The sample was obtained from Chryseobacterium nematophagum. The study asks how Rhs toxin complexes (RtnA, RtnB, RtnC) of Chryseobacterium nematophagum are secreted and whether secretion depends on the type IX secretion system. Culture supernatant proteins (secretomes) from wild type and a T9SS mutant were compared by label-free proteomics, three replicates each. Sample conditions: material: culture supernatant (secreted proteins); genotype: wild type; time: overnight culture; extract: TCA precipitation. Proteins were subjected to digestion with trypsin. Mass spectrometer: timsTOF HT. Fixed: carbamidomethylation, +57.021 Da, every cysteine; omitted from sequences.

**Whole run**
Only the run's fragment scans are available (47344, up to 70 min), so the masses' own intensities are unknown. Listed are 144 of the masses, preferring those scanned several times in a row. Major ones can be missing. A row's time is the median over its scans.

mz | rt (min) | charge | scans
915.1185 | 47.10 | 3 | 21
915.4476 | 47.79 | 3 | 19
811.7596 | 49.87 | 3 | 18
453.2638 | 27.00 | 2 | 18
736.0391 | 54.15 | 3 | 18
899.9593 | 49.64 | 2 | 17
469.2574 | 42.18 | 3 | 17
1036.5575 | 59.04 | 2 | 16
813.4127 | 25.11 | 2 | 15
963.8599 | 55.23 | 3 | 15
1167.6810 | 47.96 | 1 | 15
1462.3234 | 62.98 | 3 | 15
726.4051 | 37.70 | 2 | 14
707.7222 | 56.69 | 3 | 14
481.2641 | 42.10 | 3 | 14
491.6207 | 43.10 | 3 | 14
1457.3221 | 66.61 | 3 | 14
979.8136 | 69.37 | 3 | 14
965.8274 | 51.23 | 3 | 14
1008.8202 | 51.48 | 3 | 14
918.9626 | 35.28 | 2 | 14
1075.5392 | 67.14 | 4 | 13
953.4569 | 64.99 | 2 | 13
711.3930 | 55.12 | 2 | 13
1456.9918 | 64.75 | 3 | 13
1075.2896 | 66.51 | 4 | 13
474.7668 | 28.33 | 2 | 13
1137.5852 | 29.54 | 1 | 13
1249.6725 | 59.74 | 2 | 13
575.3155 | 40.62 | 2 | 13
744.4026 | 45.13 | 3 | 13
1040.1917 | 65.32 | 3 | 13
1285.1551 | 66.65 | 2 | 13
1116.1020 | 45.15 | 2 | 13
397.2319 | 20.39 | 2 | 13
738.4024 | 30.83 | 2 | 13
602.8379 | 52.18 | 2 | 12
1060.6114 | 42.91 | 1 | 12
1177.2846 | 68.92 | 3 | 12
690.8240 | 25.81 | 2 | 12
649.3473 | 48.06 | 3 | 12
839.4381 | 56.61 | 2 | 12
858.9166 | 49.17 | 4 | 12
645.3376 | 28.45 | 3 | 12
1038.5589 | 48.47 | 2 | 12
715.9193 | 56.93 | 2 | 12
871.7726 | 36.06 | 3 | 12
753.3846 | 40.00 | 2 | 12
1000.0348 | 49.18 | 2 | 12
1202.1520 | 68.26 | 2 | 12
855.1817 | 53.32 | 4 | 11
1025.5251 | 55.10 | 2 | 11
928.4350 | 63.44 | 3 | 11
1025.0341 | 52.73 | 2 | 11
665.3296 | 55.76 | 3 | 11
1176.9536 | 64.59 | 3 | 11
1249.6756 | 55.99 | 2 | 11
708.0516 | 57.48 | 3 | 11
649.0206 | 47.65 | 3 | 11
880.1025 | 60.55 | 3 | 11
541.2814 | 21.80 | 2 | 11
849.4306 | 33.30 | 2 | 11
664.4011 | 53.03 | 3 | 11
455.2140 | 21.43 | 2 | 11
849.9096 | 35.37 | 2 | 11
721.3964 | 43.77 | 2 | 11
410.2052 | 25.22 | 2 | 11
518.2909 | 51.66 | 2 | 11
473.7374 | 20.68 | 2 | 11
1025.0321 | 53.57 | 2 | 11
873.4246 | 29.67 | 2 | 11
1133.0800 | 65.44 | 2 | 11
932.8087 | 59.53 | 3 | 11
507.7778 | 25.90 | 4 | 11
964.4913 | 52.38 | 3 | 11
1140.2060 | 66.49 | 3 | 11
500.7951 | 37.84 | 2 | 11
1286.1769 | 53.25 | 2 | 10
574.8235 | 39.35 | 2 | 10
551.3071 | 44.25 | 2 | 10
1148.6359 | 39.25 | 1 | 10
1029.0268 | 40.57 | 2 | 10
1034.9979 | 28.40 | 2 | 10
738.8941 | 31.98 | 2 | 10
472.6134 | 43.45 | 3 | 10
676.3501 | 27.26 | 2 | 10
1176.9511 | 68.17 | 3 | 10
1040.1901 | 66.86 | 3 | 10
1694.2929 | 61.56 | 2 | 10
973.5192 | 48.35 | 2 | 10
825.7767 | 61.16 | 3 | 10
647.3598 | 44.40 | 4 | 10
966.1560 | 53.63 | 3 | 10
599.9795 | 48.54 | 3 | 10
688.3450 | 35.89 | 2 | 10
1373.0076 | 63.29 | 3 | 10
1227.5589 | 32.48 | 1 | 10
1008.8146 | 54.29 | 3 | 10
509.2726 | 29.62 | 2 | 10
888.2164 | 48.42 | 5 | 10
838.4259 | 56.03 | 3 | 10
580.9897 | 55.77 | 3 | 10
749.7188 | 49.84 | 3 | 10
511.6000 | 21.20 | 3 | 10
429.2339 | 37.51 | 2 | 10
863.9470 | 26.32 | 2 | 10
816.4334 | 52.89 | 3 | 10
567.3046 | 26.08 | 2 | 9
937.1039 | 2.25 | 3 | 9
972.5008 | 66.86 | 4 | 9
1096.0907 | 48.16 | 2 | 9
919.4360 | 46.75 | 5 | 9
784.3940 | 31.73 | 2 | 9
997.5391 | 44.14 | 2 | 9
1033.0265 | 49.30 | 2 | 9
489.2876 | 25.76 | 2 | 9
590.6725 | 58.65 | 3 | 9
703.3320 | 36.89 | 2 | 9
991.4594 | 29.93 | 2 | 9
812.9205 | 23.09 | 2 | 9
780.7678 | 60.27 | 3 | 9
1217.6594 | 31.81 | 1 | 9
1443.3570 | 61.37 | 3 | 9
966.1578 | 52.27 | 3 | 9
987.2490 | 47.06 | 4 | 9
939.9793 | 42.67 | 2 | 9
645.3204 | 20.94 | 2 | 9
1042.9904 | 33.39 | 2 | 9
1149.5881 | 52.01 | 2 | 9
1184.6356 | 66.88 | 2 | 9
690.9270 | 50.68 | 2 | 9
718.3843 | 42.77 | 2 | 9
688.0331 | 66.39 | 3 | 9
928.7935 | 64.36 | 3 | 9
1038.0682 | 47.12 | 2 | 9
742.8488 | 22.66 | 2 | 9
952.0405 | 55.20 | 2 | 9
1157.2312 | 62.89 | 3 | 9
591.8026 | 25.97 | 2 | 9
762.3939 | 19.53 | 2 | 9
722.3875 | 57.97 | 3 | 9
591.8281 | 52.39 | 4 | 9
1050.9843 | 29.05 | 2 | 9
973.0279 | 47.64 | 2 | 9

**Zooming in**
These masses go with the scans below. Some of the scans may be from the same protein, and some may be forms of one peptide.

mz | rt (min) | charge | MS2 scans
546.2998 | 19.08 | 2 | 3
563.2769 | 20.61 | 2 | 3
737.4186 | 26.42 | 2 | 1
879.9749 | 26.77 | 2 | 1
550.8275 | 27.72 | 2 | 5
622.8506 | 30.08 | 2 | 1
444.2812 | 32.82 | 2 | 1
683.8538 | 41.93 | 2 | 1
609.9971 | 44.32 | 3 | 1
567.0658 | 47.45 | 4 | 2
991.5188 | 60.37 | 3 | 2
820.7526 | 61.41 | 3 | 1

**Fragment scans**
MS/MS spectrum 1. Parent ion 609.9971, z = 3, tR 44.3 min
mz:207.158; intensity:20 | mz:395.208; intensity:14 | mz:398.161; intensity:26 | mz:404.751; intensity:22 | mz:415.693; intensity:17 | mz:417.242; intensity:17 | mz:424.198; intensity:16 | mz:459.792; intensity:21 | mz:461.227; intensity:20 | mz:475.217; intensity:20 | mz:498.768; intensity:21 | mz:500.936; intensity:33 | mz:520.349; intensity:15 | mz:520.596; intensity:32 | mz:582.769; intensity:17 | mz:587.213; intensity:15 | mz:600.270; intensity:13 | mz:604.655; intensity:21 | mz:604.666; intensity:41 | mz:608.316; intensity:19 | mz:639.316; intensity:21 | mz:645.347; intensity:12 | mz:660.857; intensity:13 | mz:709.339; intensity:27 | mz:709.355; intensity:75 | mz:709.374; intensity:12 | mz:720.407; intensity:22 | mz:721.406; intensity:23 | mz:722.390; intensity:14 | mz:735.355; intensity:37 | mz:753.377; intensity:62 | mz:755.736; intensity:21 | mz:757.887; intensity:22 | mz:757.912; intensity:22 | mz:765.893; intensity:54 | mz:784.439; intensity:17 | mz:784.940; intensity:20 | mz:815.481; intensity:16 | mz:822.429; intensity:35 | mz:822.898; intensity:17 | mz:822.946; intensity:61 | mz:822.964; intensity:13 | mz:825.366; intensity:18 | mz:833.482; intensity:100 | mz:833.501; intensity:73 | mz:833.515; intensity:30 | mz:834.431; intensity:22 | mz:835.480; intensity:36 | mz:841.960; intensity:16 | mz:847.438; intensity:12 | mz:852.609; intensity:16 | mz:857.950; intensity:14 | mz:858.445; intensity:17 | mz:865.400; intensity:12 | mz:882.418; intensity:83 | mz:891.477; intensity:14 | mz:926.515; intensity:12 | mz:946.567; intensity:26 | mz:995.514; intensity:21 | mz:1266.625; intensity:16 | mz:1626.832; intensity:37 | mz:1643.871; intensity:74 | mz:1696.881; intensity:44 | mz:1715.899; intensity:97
Peak assignments: 753.38 -> y6; 882.42 -> y7; 995.51 -> y8; 709.36 -> y12 2+; 765.89 -> y13 2+; 1643.87 -> y14; 822.43 -> y14 2+; 857.95 -> y15 2+; 720.41 -> b7; 833.48 -> b8; 417.24 -> b8 2+; 946.57 -> b9; 735.36 -> y6-H2O; 865.40 -> y7-NH3; 1626.83 -> y14-NH3; 1696.88 -> y15-H2O; 815.48 -> b8-H2O; 858.45 -> y15 2+ M+1
Match: IAIIHN[Deamidated]GIIENYDTIK (prob. 95%)

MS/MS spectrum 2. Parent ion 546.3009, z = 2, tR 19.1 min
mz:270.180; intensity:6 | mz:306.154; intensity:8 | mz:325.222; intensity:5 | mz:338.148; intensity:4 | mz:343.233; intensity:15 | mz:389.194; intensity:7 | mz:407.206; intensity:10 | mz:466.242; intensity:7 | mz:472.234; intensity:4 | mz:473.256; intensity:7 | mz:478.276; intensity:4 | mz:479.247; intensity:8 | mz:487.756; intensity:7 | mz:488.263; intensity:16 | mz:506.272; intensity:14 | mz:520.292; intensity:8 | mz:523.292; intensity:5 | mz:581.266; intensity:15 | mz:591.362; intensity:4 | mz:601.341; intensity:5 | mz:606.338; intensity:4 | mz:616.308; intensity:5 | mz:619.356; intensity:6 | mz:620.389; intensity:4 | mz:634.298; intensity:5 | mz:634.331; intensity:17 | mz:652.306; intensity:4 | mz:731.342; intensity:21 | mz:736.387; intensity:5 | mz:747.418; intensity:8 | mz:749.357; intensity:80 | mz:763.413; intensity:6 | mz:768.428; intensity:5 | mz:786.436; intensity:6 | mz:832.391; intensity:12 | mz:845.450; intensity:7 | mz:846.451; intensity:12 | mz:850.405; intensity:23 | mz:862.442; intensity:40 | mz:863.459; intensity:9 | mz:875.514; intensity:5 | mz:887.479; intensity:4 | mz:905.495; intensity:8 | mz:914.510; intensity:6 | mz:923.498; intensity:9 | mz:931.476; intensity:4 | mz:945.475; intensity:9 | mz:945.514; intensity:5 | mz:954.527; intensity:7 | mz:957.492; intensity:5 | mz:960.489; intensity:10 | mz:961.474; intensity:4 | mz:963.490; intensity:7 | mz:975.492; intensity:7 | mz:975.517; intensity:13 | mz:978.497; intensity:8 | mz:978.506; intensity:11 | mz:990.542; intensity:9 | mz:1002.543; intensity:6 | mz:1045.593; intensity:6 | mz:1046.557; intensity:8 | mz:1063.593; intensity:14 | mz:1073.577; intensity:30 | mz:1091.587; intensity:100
Peak assignments: no ion series assigned
Match: not identified

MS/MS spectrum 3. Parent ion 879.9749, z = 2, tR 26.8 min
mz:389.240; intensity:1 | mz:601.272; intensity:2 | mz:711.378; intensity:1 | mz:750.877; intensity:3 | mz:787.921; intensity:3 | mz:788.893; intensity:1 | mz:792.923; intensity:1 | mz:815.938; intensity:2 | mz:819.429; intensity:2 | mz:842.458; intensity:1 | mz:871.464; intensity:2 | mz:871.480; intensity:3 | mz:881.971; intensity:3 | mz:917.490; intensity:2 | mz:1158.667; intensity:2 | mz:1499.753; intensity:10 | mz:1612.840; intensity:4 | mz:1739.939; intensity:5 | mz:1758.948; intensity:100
Peak assignments: 389.24 -> y3; 917.49 -> y8; 1158.67 -> y10; 815.94 -> y14 2+; 601.27 -> b5; 842.46 -> b7; 1499.75 -> b13; 1612.84 -> b14; 871.46 -> parent-NH3 2+; 1758.95 -> parent
Match: KGHYDKIVSNVQ[Deamidated]EIK (prob. 60%); alternatively KGHYDKIVSN[Deamidated]VQEIK (prob. 25%)
Same sequence; the site is what is uncertain.

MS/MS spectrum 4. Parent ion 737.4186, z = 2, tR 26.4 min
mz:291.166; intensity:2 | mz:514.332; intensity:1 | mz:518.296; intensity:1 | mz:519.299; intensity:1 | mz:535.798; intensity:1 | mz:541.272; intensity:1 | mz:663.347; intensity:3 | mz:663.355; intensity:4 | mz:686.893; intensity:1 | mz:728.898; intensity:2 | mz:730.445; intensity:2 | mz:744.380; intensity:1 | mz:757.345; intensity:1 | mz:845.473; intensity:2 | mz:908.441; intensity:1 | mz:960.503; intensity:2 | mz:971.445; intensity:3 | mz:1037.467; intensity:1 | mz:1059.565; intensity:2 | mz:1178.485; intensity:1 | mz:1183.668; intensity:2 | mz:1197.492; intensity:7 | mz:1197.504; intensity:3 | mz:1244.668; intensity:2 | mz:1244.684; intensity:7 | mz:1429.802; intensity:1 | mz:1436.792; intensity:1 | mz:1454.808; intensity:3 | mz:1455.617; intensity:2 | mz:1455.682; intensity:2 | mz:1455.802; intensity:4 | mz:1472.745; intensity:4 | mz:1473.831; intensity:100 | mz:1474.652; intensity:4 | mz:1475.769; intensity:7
Peak assignments: 291.17 -> y3; 518.30 -> y5; 730.45 -> y7; 845.47 -> y8; 960.50 -> y9; 1059.57 -> y10; 1244.68 -> y12; 686.89 -> y13 2+; 514.33 -> b5; 744.38 -> b7; 535.80 -> b10 2+; 1183.67 -> b11; 728.90 -> parent-NH3 2+; 1473.83 -> parent
Match: TKGKVDDLVNISGK (prob. 90%)

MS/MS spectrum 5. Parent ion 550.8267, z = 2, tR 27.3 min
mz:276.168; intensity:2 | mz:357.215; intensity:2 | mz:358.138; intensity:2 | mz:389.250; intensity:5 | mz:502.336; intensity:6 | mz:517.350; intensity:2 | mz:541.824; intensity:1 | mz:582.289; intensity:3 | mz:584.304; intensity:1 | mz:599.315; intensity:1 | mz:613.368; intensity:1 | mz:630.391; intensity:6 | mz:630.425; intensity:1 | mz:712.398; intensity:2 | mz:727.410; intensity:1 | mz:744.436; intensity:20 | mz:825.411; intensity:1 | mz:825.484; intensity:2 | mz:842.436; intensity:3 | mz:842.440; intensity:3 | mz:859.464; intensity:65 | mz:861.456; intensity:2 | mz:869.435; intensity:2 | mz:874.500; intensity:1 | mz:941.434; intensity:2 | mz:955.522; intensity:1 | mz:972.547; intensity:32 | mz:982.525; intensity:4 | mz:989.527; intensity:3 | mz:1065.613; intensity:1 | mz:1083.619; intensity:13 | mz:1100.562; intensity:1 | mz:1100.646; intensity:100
Peak assignments: no ion series assigned
Match: no confident match

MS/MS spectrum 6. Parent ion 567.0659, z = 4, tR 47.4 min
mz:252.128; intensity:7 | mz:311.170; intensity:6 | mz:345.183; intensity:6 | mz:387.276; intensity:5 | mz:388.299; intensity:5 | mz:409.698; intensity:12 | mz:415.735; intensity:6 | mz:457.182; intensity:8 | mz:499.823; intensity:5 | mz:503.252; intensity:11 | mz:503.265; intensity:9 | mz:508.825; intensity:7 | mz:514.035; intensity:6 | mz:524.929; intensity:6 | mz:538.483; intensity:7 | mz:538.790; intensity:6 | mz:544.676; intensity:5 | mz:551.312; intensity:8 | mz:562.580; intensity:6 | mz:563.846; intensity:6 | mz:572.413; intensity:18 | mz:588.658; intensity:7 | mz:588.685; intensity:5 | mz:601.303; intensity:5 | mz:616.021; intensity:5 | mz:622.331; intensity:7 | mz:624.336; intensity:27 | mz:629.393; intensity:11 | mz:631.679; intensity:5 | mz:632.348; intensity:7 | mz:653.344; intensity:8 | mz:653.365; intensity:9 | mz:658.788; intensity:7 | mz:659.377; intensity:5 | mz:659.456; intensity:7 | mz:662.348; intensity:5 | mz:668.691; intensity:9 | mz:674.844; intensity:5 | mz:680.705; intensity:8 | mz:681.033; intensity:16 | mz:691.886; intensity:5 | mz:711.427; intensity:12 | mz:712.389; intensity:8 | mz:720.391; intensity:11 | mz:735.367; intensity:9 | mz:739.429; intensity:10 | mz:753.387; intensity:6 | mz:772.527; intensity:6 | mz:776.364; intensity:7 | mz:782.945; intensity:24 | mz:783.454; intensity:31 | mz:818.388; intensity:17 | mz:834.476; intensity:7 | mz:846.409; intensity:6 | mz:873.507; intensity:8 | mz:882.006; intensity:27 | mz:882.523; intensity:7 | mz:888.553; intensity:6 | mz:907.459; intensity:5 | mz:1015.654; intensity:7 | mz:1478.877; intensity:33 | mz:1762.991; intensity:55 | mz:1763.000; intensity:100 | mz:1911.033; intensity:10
Peak assignments: 388.30 -> y3; 572.41 -> y5; 659.46 -> y6; 772.53 -> y7; 1015.65 -> y9; 629.39 -> y11 2+; 739.43 -> y13 2+; 782.95 -> y14 2+; 1762.99 -> y16; 882.01 -> y16 2+; 503.25 -> b4; 499.82 -> y9-NH3 2+; 563.85 -> y10-H2O 2+; 783.45 -> y14 2+ M+1
Match: IIEM[Oxidation]PTSGYIEKDLSAILKK (prob. 90%)

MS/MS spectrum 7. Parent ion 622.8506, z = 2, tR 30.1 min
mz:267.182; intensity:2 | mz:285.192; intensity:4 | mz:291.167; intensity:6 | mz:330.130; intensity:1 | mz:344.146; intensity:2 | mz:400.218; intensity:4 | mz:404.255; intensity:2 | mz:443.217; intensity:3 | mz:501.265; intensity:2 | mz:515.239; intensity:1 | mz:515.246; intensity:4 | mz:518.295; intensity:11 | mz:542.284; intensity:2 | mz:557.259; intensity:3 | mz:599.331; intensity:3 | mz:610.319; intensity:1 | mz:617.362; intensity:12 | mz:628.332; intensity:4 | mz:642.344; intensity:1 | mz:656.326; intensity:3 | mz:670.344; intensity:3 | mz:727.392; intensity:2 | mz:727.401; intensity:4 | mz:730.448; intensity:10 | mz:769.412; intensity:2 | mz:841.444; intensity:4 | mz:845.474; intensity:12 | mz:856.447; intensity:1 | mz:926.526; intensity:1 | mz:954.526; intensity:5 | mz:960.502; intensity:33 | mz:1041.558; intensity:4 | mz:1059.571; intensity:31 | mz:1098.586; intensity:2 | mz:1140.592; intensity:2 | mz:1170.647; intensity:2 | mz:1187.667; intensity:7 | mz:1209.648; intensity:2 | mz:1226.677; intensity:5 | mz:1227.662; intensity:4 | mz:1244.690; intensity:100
Against scan 4, this peptide measures about 229.14 Da lighter. Recurring here: scan 4's y3, y5, y7, y8, y9 and y10. Moved by the same mass: scan 4's b5 to 285.19 (b3 here), b7 to 515.25 (b5 here), b11 to 954.53 (b9 here).
Peak assignments: 291.17 -> y3; 404.26 -> y4; 518.30 -> y5; 617.36 -> y6; 730.45 -> y7; 845.47 -> y8; 960.50 -> y9; 1059.57 -> y10; 1187.67 -> y11; 285.19 -> b3; 400.22 -> b4; 515.25 -> b5; 628.33 -> b6; 727.40 -> b7; 841.44 -> b8; 954.53 -> b9; 1041.56 -> b10; 1098.59 -> b11; 501.27 -> y5-NH3; 1170.65 -> y11-NH3; 267.18 -> b3-H2O; 610.32 -> b6-H2O; 1244.69 -> parent; 330.13 -> int(VDD); 344.15 -> int(DDL); 443.22 -> int(VDDL)
Match: GKVDDLVNISGK (prob. 99%)

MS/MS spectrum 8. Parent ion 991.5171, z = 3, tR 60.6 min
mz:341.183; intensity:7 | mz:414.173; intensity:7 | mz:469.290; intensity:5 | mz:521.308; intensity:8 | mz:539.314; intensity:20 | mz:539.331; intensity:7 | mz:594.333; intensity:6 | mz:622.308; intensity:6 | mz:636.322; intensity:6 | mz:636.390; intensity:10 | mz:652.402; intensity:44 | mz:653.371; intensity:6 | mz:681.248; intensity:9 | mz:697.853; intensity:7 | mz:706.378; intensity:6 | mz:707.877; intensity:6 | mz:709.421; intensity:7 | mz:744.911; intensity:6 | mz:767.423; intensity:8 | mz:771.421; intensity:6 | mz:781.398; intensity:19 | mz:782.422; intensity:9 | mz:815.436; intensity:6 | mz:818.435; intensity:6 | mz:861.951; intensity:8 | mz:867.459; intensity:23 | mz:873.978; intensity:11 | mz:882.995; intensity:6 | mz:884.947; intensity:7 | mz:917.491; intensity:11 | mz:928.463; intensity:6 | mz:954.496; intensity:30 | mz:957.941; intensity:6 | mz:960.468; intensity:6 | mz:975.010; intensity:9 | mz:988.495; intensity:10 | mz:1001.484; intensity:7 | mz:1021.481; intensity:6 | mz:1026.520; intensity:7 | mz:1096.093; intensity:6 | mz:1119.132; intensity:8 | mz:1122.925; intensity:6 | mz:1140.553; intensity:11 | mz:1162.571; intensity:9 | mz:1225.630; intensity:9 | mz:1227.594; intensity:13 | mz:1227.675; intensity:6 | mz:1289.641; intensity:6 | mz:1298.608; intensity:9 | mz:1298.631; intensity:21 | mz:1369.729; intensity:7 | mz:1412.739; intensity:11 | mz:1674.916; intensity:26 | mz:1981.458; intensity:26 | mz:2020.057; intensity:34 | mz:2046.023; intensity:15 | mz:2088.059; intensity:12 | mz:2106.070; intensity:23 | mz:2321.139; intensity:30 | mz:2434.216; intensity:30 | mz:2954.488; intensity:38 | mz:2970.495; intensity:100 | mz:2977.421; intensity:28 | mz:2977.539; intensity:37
Peak assignments: 867.46 -> y7; 954.50 -> y8; 1140.55 -> y10; 1227.59 -> y11; 1298.63 -> y12; 2321.14 -> y21; 2434.22 -> y22; 539.31 -> b6; 652.40 -> b7; 709.42 -> b8; 707.88 -> b14 2+; 1674.92 -> b16; 2106.07 -> b21; 1289.64 -> b25 2+; 697.85 -> y13-NH3 2+; 521.31 -> b6-H2O; 2088.06 -> b21-H2O
Match: LGSPLAIGIGDKEYFIASDASPFVEFTK (prob. 90%)

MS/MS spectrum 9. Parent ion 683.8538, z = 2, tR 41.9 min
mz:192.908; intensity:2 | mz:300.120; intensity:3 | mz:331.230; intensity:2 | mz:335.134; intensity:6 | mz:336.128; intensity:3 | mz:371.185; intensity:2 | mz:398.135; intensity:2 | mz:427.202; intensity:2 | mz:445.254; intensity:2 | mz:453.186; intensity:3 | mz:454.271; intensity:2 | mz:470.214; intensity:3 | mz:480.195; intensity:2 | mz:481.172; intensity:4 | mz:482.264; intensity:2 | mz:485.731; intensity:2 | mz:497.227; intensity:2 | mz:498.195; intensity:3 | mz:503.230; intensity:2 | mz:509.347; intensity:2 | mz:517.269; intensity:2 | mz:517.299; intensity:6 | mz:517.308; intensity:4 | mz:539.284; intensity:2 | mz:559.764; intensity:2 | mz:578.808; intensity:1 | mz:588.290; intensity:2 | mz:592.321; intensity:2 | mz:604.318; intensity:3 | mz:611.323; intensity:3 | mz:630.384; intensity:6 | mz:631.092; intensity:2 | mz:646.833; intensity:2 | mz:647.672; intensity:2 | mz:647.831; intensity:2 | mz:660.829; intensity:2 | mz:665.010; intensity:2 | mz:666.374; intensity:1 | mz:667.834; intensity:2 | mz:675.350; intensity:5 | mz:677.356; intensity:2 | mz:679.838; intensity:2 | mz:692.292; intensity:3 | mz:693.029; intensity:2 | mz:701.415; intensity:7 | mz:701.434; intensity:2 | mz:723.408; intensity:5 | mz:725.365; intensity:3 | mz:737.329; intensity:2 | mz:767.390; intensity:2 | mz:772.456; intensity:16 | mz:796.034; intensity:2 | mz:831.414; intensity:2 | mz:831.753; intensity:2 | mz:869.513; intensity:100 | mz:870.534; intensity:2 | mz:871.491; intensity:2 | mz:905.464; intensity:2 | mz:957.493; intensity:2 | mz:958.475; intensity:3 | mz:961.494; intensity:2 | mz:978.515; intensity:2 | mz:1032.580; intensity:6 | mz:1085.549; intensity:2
Peak assignments: 331.23 -> y3; 517.30 -> y5; 630.38 -> y6; 701.42 -> y7; 772.46 -> y8; 869.51 -> y9; 1032.58 -> y10; 335.13 -> b3; 498.20 -> b4; 737.33 -> b7; 646.83 -> y12-NH3 2+; 480.20 -> b4-H2O; 481.17 -> b4-NH3; 675.35 -> parent-NH3 2+; 482.26 -> int(PAALE); 539.28 -> int(PAALEG)
Match: GYNYPAALEGALK (prob. 99%)

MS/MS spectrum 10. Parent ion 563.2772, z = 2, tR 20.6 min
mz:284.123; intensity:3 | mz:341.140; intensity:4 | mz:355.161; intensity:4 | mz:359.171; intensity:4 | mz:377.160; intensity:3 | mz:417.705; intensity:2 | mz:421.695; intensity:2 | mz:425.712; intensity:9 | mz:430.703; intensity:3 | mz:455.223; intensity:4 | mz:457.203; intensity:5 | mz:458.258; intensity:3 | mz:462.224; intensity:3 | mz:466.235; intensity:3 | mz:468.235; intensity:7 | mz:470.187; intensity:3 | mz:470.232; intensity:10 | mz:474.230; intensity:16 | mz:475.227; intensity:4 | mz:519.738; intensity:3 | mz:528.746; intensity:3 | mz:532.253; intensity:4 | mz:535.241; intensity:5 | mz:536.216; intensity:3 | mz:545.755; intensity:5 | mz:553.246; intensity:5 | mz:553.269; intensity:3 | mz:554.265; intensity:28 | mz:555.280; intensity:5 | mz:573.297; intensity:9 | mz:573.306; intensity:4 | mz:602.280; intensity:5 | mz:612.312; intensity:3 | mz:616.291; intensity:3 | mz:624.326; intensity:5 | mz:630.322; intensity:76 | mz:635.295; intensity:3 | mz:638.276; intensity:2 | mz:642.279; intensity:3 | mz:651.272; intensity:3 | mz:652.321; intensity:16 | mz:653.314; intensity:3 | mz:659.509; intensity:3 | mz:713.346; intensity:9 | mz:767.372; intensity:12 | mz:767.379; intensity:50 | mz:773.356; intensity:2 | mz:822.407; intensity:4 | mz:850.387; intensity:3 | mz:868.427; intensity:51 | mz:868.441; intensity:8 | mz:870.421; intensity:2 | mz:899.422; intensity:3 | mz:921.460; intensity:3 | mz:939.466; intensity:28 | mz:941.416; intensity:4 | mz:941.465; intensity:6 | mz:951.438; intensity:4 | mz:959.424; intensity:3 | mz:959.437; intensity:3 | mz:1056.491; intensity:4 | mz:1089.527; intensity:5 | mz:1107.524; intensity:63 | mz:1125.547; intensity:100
Peak assignments: 474.23 -> y4; 573.30 -> y5; 630.32 -> y6; 767.38 -> y7; 868.43 -> y8; 939.47 -> y9; 470.23 -> y9 2+; 359.17 -> b3; 553.25 -> b5; 652.32 -> b6; 951.44 -> b9; 457.20 -> y4-NH3; 555.28 -> y5-H2O; 612.31 -> y6-H2O; 425.71 -> y8-H2O 2+; 921.46 -> y9-H2O; 535.24 -> b5-H2O; 624.33 -> a6; 554.27 -> parent-H2O 2+; 1125.55 -> parent
Match: WATHGVPSDR (prob. 99%)

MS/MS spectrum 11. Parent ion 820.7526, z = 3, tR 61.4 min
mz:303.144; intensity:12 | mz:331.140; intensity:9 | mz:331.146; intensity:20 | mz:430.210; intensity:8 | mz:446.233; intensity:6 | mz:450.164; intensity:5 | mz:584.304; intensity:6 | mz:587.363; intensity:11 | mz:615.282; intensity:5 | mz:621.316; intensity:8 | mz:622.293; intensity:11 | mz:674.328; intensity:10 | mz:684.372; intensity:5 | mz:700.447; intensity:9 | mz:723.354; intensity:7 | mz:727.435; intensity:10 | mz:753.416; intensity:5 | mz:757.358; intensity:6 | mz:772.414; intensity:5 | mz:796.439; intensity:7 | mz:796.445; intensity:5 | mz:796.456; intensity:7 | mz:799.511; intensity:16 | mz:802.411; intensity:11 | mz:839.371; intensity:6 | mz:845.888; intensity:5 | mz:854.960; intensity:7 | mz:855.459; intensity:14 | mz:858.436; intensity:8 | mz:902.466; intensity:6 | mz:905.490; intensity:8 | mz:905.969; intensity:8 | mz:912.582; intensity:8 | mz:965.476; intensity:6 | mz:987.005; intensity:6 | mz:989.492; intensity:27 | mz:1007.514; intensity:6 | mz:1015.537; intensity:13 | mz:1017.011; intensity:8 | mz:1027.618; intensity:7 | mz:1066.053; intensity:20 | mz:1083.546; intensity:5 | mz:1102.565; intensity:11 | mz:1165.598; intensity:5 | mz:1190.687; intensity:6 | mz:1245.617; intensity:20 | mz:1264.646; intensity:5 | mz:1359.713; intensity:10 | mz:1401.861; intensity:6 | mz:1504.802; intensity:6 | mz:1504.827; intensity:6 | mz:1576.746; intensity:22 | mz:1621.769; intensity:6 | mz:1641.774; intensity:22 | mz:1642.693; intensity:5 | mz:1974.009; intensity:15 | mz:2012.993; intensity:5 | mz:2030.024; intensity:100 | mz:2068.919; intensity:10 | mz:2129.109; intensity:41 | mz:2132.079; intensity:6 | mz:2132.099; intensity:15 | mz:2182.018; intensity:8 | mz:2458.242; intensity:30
Peak assignments: 587.36 -> y5; 700.45 -> y6; 799.51 -> y7; 912.58 -> y8; 1027.62 -> y9; 1190.69 -> y10; 1504.80 -> y13; 854.96 -> y15 2+; 905.49 -> y16 2+; 987.01 -> y17 2+; 2030.02 -> y18; 1015.54 -> y18 2+; 2129.11 -> y19; 331.15 -> b3; 430.21 -> b4; 1359.71 -> y12-NH3; 2012.99 -> y18-NH3; 1642.69 -> b15-H2O; 303.14 -> a3; 855.46 -> y15 2+ M+1
Match: CGIVGYTGFQDAYDIVINGLKR isolated at M+1 (prob. 99%)

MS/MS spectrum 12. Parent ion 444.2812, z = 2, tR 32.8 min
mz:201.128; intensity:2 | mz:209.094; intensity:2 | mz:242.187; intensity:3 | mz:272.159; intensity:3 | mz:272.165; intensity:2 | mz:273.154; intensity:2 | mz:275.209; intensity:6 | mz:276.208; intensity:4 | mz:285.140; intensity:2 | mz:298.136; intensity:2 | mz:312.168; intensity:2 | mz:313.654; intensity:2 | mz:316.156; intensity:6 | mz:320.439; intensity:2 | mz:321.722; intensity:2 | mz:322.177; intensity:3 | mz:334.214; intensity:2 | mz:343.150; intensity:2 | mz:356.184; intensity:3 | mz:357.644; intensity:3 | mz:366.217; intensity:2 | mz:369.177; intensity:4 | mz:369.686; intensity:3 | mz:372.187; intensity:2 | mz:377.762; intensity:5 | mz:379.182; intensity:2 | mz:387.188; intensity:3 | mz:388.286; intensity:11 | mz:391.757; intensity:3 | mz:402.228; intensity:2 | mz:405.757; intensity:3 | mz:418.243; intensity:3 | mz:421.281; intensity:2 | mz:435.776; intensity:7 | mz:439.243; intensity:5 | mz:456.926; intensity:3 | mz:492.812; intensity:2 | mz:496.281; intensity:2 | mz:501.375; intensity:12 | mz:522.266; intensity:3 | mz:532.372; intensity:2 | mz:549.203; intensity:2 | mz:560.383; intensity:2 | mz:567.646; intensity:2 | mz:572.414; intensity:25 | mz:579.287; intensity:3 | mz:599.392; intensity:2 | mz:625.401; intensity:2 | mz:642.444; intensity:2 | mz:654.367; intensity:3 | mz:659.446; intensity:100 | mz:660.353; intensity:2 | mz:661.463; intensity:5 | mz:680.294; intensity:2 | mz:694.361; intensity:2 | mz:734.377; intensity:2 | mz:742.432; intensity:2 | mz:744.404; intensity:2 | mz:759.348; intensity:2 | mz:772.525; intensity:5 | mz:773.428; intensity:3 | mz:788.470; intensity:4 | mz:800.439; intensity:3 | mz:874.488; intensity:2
Against scan 6, the neutral mass is about 1377.69 Da lighter. Recurring here: that scan's y5, y6 and y7.
Peak assignments: 275.21 -> y2; 388.29 -> y3; 501.38 -> y4; 572.41 -> y5; 659.45 -> y6; 772.53 -> y7; 316.16 -> b3; 387.19 -> b4; 377.76 -> y7-H2O 2+; 298.14 -> b3-H2O; 369.18 -> b4-H2O; 435.78 -> parent-NH3 2+; 242.19 -> int(LK); 272.16 -> int(LSA)
Match: DLSAILKK (prob. 99%)

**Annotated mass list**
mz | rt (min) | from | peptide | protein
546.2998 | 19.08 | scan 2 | no label | -
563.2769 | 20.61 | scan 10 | WATHGVPSDR | glmS
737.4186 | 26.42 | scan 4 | TKGKVDDLVNISGK | glmS
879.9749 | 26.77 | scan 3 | KGHYDKIVSNVQ[Deamidated]EIK (site uncertain) | glmS
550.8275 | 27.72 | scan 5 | no label | -
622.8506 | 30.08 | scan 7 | GKVDDLVNISGK | glmS
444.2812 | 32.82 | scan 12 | DLSAILKK | Thioredoxin (A0A3M7LDF9)
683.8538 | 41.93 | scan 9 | GYNYPAALEGALK | glmS
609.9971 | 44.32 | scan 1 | IAIIHN[Deamidated]GIIENYDTIK | glmS
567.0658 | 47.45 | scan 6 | IIEM[Oxidation]PTSGYIEKDLSAILKK | Thioredoxin (A0A3M7LDF9)
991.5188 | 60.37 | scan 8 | LGSPLAIGIGDKEYFIASDASPFVEFTK | glmS
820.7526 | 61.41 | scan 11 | CGIVGYTGFQDAYDIVINGLKR isolated at M+1 | glmS

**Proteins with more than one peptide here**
- Scans 1, 3, 4, 7, 8, 9, 10 and 11: 8 peptides of Glutamine--fructose-6-phosphate aminotransferase [isomerizing] (glmS, A0A3M7L8C3). These scans cover residues 2-23, 48-61, 75-84, 96-111, 179-206, 482-494 and 532-546 of its 617 residues.
- Scans 6 and 12: 2 peptides of Thioredoxin (D1632_11030, A0A3M7LDF9). These scans cover residues 157-176 of its 187 residues.